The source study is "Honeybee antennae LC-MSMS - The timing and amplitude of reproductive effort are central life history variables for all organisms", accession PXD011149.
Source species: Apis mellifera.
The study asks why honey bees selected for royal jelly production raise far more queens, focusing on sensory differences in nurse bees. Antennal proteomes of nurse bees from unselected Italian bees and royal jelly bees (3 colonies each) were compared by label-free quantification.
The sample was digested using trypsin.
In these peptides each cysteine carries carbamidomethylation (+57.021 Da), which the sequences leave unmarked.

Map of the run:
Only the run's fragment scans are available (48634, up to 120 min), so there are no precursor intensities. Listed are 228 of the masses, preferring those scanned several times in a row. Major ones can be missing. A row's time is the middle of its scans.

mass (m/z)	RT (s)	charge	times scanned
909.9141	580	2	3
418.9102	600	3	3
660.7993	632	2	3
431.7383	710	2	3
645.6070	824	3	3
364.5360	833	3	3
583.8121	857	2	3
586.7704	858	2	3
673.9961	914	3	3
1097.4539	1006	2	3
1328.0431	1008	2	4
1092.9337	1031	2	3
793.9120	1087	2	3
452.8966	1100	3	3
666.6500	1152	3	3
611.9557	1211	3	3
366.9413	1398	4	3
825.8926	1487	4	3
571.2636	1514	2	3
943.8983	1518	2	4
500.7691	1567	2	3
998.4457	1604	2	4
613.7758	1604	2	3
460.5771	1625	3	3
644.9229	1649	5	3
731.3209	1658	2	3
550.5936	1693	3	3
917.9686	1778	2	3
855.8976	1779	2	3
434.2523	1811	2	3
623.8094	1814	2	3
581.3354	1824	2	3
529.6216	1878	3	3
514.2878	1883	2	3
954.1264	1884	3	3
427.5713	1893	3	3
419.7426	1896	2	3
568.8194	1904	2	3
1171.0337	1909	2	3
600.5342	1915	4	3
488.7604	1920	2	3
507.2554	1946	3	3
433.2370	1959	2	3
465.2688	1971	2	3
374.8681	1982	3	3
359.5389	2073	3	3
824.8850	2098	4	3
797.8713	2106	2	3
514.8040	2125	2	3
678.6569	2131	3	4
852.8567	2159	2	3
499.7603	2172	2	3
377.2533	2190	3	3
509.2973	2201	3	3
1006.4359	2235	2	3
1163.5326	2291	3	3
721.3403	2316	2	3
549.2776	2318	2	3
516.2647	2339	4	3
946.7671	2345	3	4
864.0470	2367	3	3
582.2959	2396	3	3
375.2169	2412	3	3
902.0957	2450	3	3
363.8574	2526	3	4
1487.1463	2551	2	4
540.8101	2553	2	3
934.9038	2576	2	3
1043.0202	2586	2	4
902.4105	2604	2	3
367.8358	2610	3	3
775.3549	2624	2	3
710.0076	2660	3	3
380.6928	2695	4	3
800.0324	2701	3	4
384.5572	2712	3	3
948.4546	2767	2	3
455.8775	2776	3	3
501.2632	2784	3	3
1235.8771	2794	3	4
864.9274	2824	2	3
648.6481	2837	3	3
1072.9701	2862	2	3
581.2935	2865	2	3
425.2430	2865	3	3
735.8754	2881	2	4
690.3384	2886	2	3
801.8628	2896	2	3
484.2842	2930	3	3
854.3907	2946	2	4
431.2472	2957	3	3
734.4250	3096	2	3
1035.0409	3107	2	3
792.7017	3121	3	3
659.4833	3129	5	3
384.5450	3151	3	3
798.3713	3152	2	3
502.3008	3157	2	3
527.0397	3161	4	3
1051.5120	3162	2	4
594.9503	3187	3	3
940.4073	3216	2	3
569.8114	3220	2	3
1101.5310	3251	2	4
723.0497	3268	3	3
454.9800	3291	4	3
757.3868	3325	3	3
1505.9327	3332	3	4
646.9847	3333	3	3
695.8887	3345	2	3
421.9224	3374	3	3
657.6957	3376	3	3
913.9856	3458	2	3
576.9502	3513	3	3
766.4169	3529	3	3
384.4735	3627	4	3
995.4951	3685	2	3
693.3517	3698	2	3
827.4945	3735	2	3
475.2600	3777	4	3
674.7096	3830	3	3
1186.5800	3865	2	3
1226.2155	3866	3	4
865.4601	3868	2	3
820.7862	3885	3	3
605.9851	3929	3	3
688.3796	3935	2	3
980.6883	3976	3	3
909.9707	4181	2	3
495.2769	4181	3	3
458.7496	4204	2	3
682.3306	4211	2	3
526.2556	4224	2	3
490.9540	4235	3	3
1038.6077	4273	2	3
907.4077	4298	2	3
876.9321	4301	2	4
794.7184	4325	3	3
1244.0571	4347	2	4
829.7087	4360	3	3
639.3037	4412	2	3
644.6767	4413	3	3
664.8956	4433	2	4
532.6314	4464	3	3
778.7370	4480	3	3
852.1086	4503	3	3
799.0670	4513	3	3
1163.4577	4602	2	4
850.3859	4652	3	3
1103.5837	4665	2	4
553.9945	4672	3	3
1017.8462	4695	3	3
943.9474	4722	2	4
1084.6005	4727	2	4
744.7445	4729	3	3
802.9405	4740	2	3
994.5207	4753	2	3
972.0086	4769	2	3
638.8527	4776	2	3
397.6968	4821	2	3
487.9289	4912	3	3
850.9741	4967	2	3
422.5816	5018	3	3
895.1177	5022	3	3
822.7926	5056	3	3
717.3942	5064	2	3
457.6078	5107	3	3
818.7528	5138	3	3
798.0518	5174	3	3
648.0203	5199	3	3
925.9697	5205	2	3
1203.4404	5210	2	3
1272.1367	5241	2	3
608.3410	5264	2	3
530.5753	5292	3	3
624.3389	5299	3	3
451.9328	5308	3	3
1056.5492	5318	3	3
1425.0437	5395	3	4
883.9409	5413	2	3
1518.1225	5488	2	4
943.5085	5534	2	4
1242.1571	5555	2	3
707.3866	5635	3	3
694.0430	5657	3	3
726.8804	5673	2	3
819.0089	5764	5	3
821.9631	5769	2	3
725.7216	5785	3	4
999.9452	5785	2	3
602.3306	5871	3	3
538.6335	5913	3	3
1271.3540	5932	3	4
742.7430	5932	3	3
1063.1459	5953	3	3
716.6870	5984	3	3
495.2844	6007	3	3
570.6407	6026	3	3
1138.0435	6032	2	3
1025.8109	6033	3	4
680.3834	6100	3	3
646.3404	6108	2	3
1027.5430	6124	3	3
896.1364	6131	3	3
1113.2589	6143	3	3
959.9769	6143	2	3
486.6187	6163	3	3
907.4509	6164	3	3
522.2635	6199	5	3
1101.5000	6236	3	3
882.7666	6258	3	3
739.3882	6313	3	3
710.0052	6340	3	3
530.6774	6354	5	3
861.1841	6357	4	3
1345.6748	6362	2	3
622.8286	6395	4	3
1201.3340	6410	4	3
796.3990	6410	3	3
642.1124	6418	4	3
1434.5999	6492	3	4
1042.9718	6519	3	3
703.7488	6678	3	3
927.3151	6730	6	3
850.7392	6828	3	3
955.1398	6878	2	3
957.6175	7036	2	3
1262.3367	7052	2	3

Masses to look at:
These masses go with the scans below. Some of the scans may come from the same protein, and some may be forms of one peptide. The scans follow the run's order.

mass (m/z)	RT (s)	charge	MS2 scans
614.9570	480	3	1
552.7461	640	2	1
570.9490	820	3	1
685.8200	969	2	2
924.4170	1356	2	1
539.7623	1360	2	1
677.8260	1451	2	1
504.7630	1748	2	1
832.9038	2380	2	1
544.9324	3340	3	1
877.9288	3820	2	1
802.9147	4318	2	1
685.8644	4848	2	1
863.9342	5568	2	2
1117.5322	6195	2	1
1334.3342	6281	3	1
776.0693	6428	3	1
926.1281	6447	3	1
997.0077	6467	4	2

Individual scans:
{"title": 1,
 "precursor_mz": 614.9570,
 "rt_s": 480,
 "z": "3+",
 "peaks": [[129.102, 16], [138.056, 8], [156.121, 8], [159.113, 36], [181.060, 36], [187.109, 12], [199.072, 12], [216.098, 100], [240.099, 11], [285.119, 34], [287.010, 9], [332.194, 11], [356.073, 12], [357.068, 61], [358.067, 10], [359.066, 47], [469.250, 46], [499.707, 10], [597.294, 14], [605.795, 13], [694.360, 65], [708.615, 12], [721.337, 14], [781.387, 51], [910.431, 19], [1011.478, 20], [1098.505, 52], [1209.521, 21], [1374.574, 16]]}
Putative peptide: SQSVSQQSTESPQHQGK, very strong
Source protein: Homer protein homolog 1 isoform X1 (LOC413278, A0A7M7R6T8)
Identified fragments:
| m/z | ion |
|---|---|
| 332.19 | y(3) |
| 469.25 | y(4) |
| 694.36 | y(6) |
| 781.39 | y(7) |
| 910.43 | y(8) |
| 1011.48 | y(9) |
| 1098.51 | y(10) |
| 721.34 | y(13)++ |
| 216.10 | b(2) |
| 129.10 | y(1)-H2O |
| 187.11 | y(2)-NH3 |
| 1209.52 | y(11)-NH3 |
| 199.07 | b(2)-NH3 |
| 285.12 | b(3)-H2O |

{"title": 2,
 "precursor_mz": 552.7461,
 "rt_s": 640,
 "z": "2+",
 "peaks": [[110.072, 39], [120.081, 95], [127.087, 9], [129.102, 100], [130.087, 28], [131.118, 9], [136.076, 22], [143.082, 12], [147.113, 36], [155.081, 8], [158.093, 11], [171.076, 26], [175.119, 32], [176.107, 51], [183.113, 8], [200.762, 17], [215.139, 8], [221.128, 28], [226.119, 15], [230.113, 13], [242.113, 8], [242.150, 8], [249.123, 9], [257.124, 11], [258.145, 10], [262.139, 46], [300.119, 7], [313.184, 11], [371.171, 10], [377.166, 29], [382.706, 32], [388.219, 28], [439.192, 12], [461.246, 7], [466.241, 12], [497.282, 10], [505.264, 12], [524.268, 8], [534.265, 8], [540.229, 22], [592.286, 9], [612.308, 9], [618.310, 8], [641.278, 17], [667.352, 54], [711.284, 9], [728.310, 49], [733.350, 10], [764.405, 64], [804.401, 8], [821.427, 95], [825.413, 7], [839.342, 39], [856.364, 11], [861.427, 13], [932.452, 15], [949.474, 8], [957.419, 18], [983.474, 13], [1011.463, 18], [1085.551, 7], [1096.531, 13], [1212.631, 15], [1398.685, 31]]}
Putative peptide: FTQSTYDDK, very strong
Source protein: UDP-glucose:glycoprotein glucosyltransferase isoform X1 (LOC412198, A0A7M7ISX2)
Identified fragments:
| m/z | ion |
|---|---|
| 147.11 | y(1) |
| 262.14 | y(2) |
| 377.17 | y(3) |
| 540.23 | y(4) |
| 641.28 | y(5) |
| 728.31 | y(6) |
| 856.36 | y(7) |
| 957.42 | y(8) |
| 249.12 | b(2) |
| 129.10 | y(1)-H2O |
| 130.09 | y(1)-NH3 |
| 711.28 | y(6)-NH3 |
| 839.34 | y(7)-NH3 |
| 221.13 | a(2) |
| 120.08 | F immonium |
| 136.08 | Y immonium |

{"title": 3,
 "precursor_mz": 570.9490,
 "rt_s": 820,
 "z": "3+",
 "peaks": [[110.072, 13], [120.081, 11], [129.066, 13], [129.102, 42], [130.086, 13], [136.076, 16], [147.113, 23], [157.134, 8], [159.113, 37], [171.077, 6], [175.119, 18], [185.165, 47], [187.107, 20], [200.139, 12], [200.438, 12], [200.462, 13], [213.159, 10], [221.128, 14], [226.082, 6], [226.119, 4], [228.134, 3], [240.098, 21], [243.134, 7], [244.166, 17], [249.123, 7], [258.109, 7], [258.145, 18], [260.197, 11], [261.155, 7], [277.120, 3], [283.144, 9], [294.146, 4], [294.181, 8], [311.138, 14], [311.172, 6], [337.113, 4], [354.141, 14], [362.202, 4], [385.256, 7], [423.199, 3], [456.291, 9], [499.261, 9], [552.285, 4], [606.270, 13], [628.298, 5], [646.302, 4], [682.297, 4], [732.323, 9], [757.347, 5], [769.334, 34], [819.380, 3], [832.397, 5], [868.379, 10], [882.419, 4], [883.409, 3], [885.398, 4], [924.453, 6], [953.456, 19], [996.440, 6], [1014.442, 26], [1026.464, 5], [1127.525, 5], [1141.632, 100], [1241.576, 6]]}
Putative peptide: VIEQNIEQEEHTNK, very strong
Source protein: Syntaxin 1A isoform X1 (Syx1A, A0A7M7H3H3)
Identified fragments:
| m/z | ion |
|---|---|
| 147.11 | y(1) |
| 261.16 | y(2) |
| 362.20 | y(3) |
| 499.26 | y(4) |
| 628.30 | y(5) |
| 757.35 | y(6) |
| 885.40 | y(7) |
| 1014.44 | y(8) |
| 1127.53 | y(9) |
| 1241.58 | y(10) |
| 213.16 | b(2) |
| 129.10 | y(1)-H2O |
| 130.09 | y(1)-NH3 |
| 868.38 | y(7)-NH3 |
| 996.44 | y(8)-H2O |
| 185.17 | a(2) |
| 110.07 | H immonium |

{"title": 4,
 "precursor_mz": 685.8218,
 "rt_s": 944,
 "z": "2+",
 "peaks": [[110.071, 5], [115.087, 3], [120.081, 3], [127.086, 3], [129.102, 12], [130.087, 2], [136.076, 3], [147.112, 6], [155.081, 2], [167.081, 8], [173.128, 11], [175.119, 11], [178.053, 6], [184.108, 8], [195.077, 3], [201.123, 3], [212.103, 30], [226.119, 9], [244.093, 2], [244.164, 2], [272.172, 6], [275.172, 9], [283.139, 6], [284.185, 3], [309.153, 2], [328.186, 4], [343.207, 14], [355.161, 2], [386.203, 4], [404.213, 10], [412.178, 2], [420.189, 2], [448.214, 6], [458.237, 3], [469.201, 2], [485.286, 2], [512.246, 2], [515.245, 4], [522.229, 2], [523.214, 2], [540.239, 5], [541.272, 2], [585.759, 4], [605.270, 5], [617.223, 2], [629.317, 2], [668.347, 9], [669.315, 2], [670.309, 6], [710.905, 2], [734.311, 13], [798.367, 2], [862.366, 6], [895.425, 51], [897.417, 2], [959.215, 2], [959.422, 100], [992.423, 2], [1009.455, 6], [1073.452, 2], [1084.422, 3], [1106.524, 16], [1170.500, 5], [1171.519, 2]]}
Putative peptide: SLPNPQEM[Oxidation]DAPR, very strong
Source protein: Uncharacterized protein LOC551516 (551516, A0A7M7R7N4)
Identified fragments:
| m/z | ion |
|---|---|
| 175.12 | y(1) |
| 272.17 | y(2) |
| 343.21 | y(3) |
| 458.24 | y(4) |
| 605.27 | y(5) |
| 734.31 | y(6) |
| 862.37 | y(7) |
| 959.42 | y(8) |
| 1073.45 | y(9) |
| 1170.50 | y(10) |
| 585.76 | y(10)++ |
| 201.12 | b(2) |
| 541.27 | y(5)-CH4SO |
| 670.31 | y(6)-CH4SO |
| 798.37 | y(7)-CH4SO |
| 895.43 | y(8)-CH4SO |
| 1106.52 | y(10)-CH4SO |
| 173.13 | a(2) |
| 309.15 | internal PNP |
| 355.16 | internal PQE |
| 469.20 | internal NPQE |
| 617.22 | internal PQEM[Oxidation]D |

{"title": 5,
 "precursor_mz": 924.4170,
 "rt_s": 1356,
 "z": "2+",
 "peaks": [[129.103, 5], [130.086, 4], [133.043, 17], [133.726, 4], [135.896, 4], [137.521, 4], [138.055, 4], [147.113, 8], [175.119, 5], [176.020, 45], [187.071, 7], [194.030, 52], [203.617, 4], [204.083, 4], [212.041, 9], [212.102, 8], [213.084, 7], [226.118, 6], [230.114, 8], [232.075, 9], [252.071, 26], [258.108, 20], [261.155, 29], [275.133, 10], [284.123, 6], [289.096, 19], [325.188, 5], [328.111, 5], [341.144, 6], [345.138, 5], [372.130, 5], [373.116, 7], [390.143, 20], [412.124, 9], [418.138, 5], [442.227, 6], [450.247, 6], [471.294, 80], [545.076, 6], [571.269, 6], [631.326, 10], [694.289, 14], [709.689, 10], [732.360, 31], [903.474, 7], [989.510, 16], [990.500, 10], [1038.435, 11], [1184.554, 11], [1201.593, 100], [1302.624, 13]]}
Putative peptide: ADACQTPDSGITCPLNK, very strong
Source protein: NPC intracellular cholesterol transporter 2 homolog a (551922, A0A7M7TFS9)
Identified fragments:
| m/z | ion |
|---|---|
| 147.11 | y(1) |
| 261.16 | y(2) |
| 471.29 | y(4) |
| 631.33 | y(5) |
| 732.36 | y(6) |
| 989.51 | y(9) |
| 1201.59 | y(11) |
| 1302.62 | y(12) |
| 187.07 | b(2) |
| 258.11 | b(3) |
| 418.14 | b(4) |
| 129.10 | y(1)-H2O |
| 130.09 | y(1)-NH3 |
| 1184.55 | y(11)-NH3 |
| 230.11 | a(3) |
| 390.14 | a(4) |
| 232.08 | internal AC |
| 289.10 | internal CQ |
| 325.19 | internal PLN |
| 571.27 | internal PDSGIT |
| 133.04 | C(cam) immonium |

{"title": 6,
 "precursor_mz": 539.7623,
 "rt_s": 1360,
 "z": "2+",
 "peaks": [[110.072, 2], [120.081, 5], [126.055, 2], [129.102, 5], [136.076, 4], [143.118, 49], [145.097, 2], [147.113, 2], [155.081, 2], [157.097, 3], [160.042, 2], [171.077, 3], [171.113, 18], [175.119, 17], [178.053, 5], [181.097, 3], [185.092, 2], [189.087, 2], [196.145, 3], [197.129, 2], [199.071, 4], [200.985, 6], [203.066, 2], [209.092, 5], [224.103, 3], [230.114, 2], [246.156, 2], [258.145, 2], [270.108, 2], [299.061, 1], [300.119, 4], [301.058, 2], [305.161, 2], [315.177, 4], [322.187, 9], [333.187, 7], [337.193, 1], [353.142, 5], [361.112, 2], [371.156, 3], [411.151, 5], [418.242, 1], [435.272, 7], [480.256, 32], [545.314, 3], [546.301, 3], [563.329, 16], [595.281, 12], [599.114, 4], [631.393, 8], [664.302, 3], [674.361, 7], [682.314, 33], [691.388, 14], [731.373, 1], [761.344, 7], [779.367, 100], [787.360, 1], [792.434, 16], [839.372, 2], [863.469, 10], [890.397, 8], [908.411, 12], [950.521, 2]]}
Putative peptide: GIEPSDFSAR, very strong
Source protein: UPF0587 protein C1orf123 homolog (724996, A0A7M7GYM7)
Identified fragments:
| m/z | ion |
|---|---|
| 175.12 | y(1) |
| 246.16 | y(2) |
| 333.19 | y(3) |
| 480.26 | y(4) |
| 595.28 | y(5) |
| 682.31 | y(6) |
| 779.37 | y(7) |
| 908.41 | y(8) |
| 171.11 | b(2) |
| 315.18 | y(3)-H2O |
| 664.30 | y(6)-H2O |
| 890.40 | y(8)-H2O |
| 143.12 | a(2) |
| 157.10 | internal PS-CO |
| 185.09 | internal PS |
| 203.07 | internal SD |
| 300.12 | internal PSD |
| 120.08 | F immonium |
Probable second peptide in the scan: ESATQQLFR (2+), giving y(2) 322.19, y(3) 435.27, y(4) 563.33, y(5) 691.39, y(6) 792.43, y(7) 863.47

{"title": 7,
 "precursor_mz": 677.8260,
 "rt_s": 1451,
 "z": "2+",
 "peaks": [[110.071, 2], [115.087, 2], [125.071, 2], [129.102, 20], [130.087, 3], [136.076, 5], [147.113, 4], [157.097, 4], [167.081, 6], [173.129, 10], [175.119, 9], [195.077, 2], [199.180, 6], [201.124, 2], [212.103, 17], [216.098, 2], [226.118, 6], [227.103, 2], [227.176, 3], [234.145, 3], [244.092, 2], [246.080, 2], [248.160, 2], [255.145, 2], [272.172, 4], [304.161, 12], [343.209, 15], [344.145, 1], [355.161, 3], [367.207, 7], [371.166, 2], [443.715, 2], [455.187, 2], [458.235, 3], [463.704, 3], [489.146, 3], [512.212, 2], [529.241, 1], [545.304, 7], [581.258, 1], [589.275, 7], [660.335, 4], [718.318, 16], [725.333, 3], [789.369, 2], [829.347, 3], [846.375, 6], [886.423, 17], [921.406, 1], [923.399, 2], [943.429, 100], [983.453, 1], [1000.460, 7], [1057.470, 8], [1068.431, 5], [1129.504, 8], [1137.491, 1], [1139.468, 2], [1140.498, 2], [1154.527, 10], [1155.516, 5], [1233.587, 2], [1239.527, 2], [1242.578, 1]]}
Compared with scan 4, this peptide measures about 15.99 Da lighter. Recurring here: that scan's b(2), y(1), y(2), y(3) and y(4). Shifted by that mass: scan 4's y(5) to 589.28, y(6) to 718.32, y(7) to 846.38, y(8) to 943.43, y(9) to 1057.47.
Putative peptide: SLPNPQEMDAPR, very strong
Source protein: Uncharacterized protein LOC551516 (551516, A0A7M7R7N4)
Identified fragments:
| m/z | ion |
|---|---|
| 175.12 | y(1) |
| 272.17 | y(2) |
| 343.21 | y(3) |
| 458.24 | y(4) |
| 589.28 | y(5) |
| 718.32 | y(6) |
| 846.38 | y(7) |
| 943.43 | y(8) |
| 1057.47 | y(9) |
| 529.24 | y(9)++ |
| 1154.53 | y(10) |
| 201.12 | b(2) |
| 255.15 | y(2)-NH3 |
| 829.35 | y(7)-NH3 |
| 463.70 | y(8)-NH3++ |
| 1137.49 | y(10)-NH3 |
| 173.13 | a(2) |
| 212.10 | internal PN |
| 226.12 | internal PQ |
| 355.16 | internal PQE |
Probable second peptide in the scan: ILENPEDIQER (2+), giving b(2) 227.18, y(2) 304.16, y(4) 545.30, y(5) 660.34, y(6) 789.37, y(7) 886.42, y(9) 1129.50

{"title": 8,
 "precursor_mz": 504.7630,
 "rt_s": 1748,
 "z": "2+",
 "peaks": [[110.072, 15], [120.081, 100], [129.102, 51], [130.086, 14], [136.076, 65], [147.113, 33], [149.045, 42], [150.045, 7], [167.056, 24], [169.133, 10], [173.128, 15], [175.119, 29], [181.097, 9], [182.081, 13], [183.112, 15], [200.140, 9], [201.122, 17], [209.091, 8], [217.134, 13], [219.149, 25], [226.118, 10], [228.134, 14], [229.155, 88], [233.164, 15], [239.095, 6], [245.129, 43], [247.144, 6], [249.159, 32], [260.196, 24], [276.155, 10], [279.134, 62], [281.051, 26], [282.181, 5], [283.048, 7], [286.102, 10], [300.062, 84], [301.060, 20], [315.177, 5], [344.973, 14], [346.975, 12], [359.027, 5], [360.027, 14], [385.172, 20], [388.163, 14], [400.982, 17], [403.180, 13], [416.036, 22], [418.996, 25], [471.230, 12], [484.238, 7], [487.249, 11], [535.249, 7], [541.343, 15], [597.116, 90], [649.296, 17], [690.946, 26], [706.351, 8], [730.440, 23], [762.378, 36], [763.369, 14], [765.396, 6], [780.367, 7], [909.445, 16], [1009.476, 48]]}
Putative peptide: VFLNCLDK, very strong
Source protein: UDP-glucose:glycoprotein glucosyltransferase isoform X1 (LOC412198, A0A7M7ISX2)
Identified fragments:
| m/z | ion |
|---|---|
| 147.11 | y(1) |
| 535.25 | y(4) |
| 649.30 | y(5) |
| 762.38 | y(6) |
| 909.45 | y(7) |
| 247.14 | b(2) |
| 129.10 | y(1)-H2O |
| 130.09 | y(1)-NH3 |
| 219.15 | a(2) |
| 120.08 | F immonium |

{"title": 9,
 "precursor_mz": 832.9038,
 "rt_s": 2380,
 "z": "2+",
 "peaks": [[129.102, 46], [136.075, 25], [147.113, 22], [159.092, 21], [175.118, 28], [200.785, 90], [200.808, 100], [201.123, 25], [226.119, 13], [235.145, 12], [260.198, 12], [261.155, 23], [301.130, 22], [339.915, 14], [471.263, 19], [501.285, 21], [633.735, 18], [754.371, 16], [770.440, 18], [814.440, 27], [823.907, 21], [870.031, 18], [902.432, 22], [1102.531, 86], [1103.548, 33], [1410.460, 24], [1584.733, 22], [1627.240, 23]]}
Putative peptide: WNYVSLNESTPAQR, moderate
Source protein: UPF0587 protein C1orf123 homolog (724996, A0A7M7GYM7), if the peptide is right
Identified fragments:
| m/z | ion |
|---|---|
| 175.12 | y(1) |
| 471.26 | y(4) |
| 902.43 | y(8) |
| 1102.53 | y(10) |
| 301.13 | b(2) |
| 823.91 | p-H2O++ |
| 136.08 | Y immonium |
| 159.09 | W immonium |

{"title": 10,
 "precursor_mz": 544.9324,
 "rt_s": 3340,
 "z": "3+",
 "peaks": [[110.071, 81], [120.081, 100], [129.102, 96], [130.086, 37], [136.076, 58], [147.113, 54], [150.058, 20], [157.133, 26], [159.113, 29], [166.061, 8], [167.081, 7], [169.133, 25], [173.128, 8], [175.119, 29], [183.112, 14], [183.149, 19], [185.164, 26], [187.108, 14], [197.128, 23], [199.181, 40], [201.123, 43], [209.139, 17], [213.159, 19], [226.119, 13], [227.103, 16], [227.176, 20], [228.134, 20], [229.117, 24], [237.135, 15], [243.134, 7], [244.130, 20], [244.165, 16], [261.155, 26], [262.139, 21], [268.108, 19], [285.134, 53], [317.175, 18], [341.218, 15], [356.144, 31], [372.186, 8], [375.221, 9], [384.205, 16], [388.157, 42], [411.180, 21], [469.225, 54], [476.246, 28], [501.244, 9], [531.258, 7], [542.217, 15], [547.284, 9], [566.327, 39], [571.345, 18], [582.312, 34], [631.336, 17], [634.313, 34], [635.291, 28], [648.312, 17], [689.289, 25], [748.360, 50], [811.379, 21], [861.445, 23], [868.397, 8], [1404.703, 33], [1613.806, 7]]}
Putative peptide: FHVPFHGDDYSAIK, strong
Source protein: UDP-glucose:glycoprotein glucosyltransferase isoform X1 (LOC412198, A0A7M7ISX2)
Identified fragments:
| m/z | ion |
|---|---|
| 147.11 | y(1) |
| 811.38 | y(7) |
| 868.40 | y(8) |
| 285.13 | b(2) |
| 384.21 | b(3) |
| 469.23 | b(8)++ |
| 129.10 | y(1)-H2O |
| 130.09 | y(1)-NH3 |
| 201.12 | y(4)-NH3++ |
| 110.07 | H immonium |
| 120.08 | F immonium |
| 136.08 | Y immonium |

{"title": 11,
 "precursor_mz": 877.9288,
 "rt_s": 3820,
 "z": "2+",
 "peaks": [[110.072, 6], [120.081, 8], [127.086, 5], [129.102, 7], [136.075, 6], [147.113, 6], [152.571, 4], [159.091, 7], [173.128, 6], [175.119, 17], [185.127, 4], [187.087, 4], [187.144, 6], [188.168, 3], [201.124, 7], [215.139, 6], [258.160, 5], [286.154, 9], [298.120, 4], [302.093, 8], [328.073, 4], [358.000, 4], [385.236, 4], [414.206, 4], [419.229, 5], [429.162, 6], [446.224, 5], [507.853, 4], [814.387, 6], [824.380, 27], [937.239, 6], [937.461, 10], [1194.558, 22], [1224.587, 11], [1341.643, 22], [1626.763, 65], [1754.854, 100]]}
Putative peptide: VWQFQELSYQAAER, strong
Source protein: UDP-glucose:glycoprotein glucosyltransferase isoform X1 (LOC412198, A0A7M7ISX2)
Identified fragments:
| m/z | ion |
|---|---|
| 175.12 | y(1) |
| 446.22 | y(4) |
| 824.38 | y(7) |
| 937.46 | y(8) |
| 1194.56 | y(10) |
| 1341.64 | y(11) |
| 286.15 | b(2) |
| 414.21 | b(3) |
| 258.16 | a(2) |
| 120.08 | F immonium |
| 136.08 | Y immonium |
| 159.09 | W immonium |

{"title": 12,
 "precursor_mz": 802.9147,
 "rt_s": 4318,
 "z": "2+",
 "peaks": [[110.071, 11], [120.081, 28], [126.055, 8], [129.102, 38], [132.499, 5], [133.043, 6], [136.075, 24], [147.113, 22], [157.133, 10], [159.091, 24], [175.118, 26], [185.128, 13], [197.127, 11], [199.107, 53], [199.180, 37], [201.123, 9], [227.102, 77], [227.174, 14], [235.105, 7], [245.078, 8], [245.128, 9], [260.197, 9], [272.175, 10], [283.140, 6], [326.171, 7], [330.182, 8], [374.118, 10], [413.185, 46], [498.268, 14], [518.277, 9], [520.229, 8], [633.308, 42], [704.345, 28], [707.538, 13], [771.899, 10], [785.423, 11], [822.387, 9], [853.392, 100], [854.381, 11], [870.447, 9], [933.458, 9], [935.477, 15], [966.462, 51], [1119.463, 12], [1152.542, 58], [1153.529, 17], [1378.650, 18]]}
Putative peptide: ILPEWIGYDEEIK, very strong
Source protein: UDP-glucose:glycoprotein glucosyltransferase isoform X1 (LOC412198, A0A7M7ISX2)
Identified fragments:
| m/z | ion |
|---|---|
| 147.11 | y(1) |
| 260.20 | y(2) |
| 518.28 | y(4) |
| 633.31 | y(5) |
| 853.39 | y(7) |
| 966.46 | y(8) |
| 1152.54 | y(9) |
| 1378.65 | y(11) |
| 227.17 | b(2) |
| 129.10 | y(1)-H2O |
| 199.18 | a(2) |
| 199.11 | internal PE-CO |
| 227.10 | internal PE |
| 245.08 | internal DE |
| 374.12 | internal DEE |
| 136.08 | Y immonium |
| 159.09 | W immonium |

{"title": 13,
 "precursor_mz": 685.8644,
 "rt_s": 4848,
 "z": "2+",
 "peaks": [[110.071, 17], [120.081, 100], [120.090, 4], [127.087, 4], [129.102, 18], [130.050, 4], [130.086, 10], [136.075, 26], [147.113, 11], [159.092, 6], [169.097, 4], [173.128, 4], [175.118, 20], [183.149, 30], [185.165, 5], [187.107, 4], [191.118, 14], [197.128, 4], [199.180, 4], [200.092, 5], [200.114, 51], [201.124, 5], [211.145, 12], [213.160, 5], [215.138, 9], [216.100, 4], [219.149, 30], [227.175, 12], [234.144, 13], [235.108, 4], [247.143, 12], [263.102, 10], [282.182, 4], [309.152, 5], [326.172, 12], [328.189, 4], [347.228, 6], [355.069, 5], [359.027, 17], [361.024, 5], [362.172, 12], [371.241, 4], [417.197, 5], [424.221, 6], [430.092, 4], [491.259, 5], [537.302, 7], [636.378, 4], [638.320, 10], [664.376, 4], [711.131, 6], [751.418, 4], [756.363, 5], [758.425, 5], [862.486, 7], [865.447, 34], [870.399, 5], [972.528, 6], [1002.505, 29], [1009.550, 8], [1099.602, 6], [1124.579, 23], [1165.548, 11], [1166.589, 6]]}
Putative peptide: VFDFSTLDVISK, very strong
Source protein: Mevalonate kinase (552163, A0A7M7IK12)
Identified fragments:
| m/z | ion |
|---|---|
| 147.11 | y(1) |
| 234.14 | y(2) |
| 347.23 | y(3) |
| 862.49 | y(8) |
| 1009.55 | y(9) |
| 1124.58 | y(10) |
| 247.14 | b(2) |
| 362.17 | b(3) |
| 129.10 | y(1)-H2O |
| 130.09 | y(1)-NH3 |
| 758.43 | y(7)-NH3 |
| 219.15 | a(2) |
| 417.20 | internal STLD |
| 120.08 | F immonium |
Probable second peptide in the scan: AFPLDMSQYHNLFNTTR (3+), giving y(1) 175.12, y(4) 491.26, y(5) 638.32, y(7) 865.45, y(8) 1002.51

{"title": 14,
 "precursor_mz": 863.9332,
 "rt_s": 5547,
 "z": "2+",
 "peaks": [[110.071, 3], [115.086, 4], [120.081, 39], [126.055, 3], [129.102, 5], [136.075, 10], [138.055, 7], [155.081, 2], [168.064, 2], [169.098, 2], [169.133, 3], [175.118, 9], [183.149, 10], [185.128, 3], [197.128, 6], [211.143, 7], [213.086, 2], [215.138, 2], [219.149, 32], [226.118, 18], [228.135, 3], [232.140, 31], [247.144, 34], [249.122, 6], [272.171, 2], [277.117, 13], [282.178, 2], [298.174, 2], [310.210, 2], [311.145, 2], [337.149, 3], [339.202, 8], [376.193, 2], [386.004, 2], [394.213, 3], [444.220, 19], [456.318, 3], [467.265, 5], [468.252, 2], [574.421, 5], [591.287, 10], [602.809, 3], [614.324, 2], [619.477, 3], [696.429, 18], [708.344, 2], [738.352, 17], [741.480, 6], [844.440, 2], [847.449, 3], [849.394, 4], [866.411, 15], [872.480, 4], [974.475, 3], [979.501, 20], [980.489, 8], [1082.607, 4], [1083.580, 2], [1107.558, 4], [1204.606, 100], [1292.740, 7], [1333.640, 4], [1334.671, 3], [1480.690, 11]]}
Putative peptide: FVFEPQLQFFPDGR, very strong
Source protein: UDP-glucose:glycoprotein glucosyltransferase isoform X1 (LOC412198, A0A7M7ISX2)
Identified fragments:
| m/z | ion |
|---|---|
| 175.12 | y(1) |
| 232.14 | y(2) |
| 444.22 | y(4) |
| 591.29 | y(5) |
| 738.35 | y(6) |
| 866.41 | y(7) |
| 979.50 | y(8) |
| 1107.56 | y(9) |
| 1204.61 | y(10) |
| 602.81 | y(10)++ |
| 1333.64 | y(11) |
| 247.14 | b(2) |
| 394.21 | b(3) |
| 849.39 | y(7)-NH3 |
| 219.15 | a(2) |
| 213.09 | internal PD |
| 226.12 | internal PQ |
| 249.12 | internal FE-CO |
| 277.12 | internal FE |
| 339.20 | internal PQL |
| 120.08 | F immonium |

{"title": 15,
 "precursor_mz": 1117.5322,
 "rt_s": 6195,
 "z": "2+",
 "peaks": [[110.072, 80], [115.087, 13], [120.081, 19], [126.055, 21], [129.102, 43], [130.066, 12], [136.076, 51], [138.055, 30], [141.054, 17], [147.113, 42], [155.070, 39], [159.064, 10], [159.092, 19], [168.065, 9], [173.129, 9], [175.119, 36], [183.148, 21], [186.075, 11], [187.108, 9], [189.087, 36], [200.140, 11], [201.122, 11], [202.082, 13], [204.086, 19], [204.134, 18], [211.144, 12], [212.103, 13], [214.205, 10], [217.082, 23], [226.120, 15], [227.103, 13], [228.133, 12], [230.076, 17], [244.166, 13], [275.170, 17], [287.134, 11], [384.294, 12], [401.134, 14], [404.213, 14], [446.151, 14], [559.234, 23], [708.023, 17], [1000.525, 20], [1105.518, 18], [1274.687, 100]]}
Putative peptide: no reliable match

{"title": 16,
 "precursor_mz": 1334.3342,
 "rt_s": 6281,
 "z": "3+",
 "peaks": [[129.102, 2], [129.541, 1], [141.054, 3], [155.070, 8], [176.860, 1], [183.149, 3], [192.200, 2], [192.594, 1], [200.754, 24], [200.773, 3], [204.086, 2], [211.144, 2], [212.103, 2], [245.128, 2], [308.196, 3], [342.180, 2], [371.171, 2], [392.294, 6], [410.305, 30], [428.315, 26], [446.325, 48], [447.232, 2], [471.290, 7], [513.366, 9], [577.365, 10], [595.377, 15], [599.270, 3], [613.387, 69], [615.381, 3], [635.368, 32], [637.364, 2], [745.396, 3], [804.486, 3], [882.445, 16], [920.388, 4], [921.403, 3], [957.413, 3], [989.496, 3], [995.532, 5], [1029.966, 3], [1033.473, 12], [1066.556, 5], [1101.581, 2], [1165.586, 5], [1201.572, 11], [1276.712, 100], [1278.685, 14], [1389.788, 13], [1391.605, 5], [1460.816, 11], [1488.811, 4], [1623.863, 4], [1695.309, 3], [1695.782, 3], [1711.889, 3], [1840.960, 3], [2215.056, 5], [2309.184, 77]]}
Against scan 5, this peptide measures about 2153.16 Da heavier. Shared peaks include scan 5's y(4), y(9) and y(11).
Putative peptide: VNAIVHGIVM[Oxidation]DIPIPFPLPNADACQTPDSGITCPLNK, weak
Source protein: NPC intracellular cholesterol transporter 2 homolog a (551922, A0A7M7TFS9), if the peptide is right
Identified fragments:
| m/z | ion |
|---|---|
| 471.29 | y(4) |
| 989.50 | y(9) |
| 1201.57 | y(11) |
| 1029.97 | y(19)++ |
| 804.49 | b(8) |
| 1165.59 | b(11) |
| 1278.69 | b(12) |
| 1488.81 | b(14) |
| 129.10 | y(1)-H2O |
Probable second peptide in the scan: ATGEPPLCMSYAIPIAIHNALNSAR (2+), giving y(8) 882.45, b(9) 957.41, y(9) 995.53, y(13) 1389.79, y(14) 1460.82, y(21) 2309.18

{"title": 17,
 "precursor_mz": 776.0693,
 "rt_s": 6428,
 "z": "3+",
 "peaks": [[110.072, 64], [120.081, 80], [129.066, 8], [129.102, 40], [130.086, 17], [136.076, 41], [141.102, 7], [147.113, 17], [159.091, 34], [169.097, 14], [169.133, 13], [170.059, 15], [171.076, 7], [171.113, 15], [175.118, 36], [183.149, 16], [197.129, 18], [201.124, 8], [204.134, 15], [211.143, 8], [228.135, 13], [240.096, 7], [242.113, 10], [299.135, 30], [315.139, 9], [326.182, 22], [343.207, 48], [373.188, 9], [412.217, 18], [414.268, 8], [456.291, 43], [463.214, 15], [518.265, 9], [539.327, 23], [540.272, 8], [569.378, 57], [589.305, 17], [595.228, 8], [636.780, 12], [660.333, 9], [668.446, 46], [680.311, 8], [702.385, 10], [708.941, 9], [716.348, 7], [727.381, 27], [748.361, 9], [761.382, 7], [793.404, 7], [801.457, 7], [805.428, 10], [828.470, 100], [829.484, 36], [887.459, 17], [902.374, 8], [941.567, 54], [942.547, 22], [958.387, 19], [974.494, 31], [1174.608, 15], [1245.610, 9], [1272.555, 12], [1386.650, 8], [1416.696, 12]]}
Putative peptide: WQLKDENNEDIICVLIPAR, very strong
Source protein: NPC intracellular cholesterol transporter 2 homolog a (551922, A0A7M7TFS9)
Identified fragments:
| m/z | ion |
|---|---|
| 175.12 | y(1) |
| 343.21 | y(3) |
| 456.29 | y(4) |
| 569.38 | y(5) |
| 668.45 | y(6) |
| 828.47 | y(7) |
| 941.57 | y(8) |
| 315.14 | b(2) |
| 1272.56 | b(10) |
| 636.78 | b(10)++ |
| 326.18 | y(3)-NH3 |
| 373.19 | internal ICV |
| 159.09 | W immonium |

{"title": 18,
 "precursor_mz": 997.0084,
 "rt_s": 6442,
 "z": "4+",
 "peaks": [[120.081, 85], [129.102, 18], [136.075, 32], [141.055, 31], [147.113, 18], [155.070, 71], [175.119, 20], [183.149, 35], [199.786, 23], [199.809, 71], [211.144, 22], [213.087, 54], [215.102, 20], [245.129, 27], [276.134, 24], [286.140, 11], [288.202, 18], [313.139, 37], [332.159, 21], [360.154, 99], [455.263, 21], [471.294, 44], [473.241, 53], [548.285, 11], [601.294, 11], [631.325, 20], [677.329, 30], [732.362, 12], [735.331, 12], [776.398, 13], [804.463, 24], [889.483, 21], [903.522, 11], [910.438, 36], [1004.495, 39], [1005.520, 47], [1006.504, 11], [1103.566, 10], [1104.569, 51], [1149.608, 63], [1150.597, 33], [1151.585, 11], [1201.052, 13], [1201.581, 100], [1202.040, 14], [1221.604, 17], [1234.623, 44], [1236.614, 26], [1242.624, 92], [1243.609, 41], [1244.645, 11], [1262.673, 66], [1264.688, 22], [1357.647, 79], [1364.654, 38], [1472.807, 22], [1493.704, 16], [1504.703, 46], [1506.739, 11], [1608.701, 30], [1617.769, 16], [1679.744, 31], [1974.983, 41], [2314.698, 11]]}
Compared with scan 5, the neutral mass is about 2137.19 Da heavier. The peaks in common include scan 5's y(1), y(4), y(5), y(6) and y(11).
Putative peptide: VNAIVHGIVMDIPIPFPLPNADACQTPDSGITCPLNK, strong
Source protein: NPC intracellular cholesterol transporter 2 homolog a (551922, A0A7M7TFS9)
Identified fragments:
| m/z | ion |
|---|---|
| 147.11 | y(1) |
| 471.29 | y(4) |
| 631.33 | y(5) |
| 732.36 | y(6) |
| 1201.58 | y(11) |
| 601.29 | y(11)++ |
| 804.46 | b(8) |
| 903.52 | b(9) |
| 1149.61 | b(11) |
| 1262.67 | b(12) |
| 1472.81 | b(14) |
| 129.10 | y(1)-H2O |
| 360.15 | internal MDI |
| 455.26 | internal PIPF |
| 120.08 | F immonium |
Probable second peptide in the scan: VDVADEEMVDLVEMELR (2+), giving y(1) 175.12, b(2) 215.10, y(2) 288.20, y(4) 548.29, y(5) 677.33, y(8) 1004.50, y(9) 1103.57

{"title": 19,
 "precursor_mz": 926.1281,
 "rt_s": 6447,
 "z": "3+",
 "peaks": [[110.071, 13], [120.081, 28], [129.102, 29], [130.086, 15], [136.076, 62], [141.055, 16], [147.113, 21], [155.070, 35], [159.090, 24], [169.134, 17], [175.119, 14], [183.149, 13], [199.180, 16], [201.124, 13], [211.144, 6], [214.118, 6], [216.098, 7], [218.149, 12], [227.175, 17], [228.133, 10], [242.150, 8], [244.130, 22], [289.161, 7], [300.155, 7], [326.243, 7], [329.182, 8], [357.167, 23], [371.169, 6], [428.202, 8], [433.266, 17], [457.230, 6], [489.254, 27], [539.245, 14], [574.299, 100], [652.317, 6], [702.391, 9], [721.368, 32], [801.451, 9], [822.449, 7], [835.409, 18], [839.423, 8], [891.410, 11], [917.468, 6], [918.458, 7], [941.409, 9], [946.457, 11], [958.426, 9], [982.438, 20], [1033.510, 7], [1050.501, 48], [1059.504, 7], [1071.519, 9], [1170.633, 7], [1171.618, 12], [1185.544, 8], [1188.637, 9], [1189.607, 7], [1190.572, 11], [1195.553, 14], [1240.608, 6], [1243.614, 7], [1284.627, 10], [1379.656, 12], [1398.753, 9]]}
Putative peptide: IMNSPTNEAINVLTDISQNFPMQAK, strong
Source protein: UDP-glucose:glycoprotein glucosyltransferase isoform X1 (LOC412198, A0A7M7ISX2)
Identified fragments:
| m/z | ion |
|---|---|
| 147.11 | y(1) |
| 218.15 | y(2) |
| 574.30 | y(5) |
| 721.37 | y(6) |
| 835.41 | y(7) |
| 1050.50 | y(9) |
| 1379.66 | y(12) |
| 958.43 | b(9) |
| 1071.52 | b(10) |
| 1185.54 | b(11) |
| 1284.63 | b(12) |
| 129.10 | y(1)-H2O |
| 130.09 | y(1)-NH3 |
| 201.12 | y(2)-NH3 |
| 329.18 | y(3)-NH3 |
| 120.08 | F immonium |

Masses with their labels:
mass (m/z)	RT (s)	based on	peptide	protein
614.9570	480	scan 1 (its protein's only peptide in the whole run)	SQSVSQQSTESPQHQGK	Homer protein homolog 1 isoform X1 (A0A7M7R6T8) (rests on one peptide)
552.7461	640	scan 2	FTQSTYDDK	UDP-glucose:glycoprotein glucosyltransferase isoform X1 (A0A7M7ISX2)
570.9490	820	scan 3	VIEQNIEQEEHTNK	Syx1A
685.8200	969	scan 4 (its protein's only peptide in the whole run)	SLPNPQEM[Oxidation]DAPR	Uncharacterized protein LOC551516 (A0A7M7R7N4) (rests on one peptide)
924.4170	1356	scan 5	ADACQTPDSGITCPLNK	NPC intracellular cholesterol transporter 2 homolog a (A0A7M7TFS9)
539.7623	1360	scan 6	GIEPSDFSAR	UPF0587 protein C1orf123 homolog (A0A7M7GYM7)
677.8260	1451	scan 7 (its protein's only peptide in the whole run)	SLPNPQEMDAPR	Uncharacterized protein LOC551516 (A0A7M7R7N4) (rests on one peptide)
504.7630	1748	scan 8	VFLNCLDK	UDP-glucose:glycoprotein glucosyltransferase isoform X1 (A0A7M7ISX2)
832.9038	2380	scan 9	WNYVSLNESTPAQR (uncertain)	UPF0587 protein C1orf123 homolog (A0A7M7GYM7), if the peptide is right
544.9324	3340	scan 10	FHVPFHGDDYSAIK	UDP-glucose:glycoprotein glucosyltransferase isoform X1 (A0A7M7ISX2)
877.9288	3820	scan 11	VWQFQELSYQAAER	UDP-glucose:glycoprotein glucosyltransferase isoform X1 (A0A7M7ISX2)
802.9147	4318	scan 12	ILPEWIGYDEEIK	UDP-glucose:glycoprotein glucosyltransferase isoform X1 (A0A7M7ISX2)
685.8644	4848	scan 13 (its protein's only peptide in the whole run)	VFDFSTLDVISK	Mevalonate kinase (A0A7M7IK12) (rests on one peptide)
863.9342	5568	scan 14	FVFEPQLQFFPDGR	UDP-glucose:glycoprotein glucosyltransferase isoform X1 (A0A7M7ISX2)
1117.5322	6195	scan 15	unlabelled	-
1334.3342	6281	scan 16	VNAIVHGIVM[Oxidation]DIPIPFPLPNADACQTPDSGITCPLNK (uncertain)	NPC intracellular cholesterol transporter 2 homolog a (A0A7M7TFS9), if the peptide is right
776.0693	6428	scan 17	WQLKDENNEDIICVLIPAR	NPC intracellular cholesterol transporter 2 homolog a (A0A7M7TFS9)
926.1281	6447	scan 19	IMNSPTNEAINVLTDISQNFPMQAK	UDP-glucose:glycoprotein glucosyltransferase isoform X1 (A0A7M7ISX2)
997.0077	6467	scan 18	VNAIVHGIVMDIPIPFPLPNADACQTPDSGITCPLNK	NPC intracellular cholesterol transporter 2 homolog a (A0A7M7TFS9)

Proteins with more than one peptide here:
- Scans 2, 8, 10, 11, 12, 14 and 19: 7 peptides of UDP-glucose:glycoprotein glucosyltransferase isoform X1 (LOC412198, A0A7M7ISX2). These scans cover residues 344-382, 927-935, 978-991, 1035-1042, 1054-1067 and 1518-1530 of its 1563 residues.
- Scans 5, 17 and 18: 3 peptides of NPC intracellular cholesterol transporter 2 homolog a (551922, A0A7M7TFS9). These scans cover residues 71-107 and 132-150 of its 152 residues. Scan 16 may belong here too.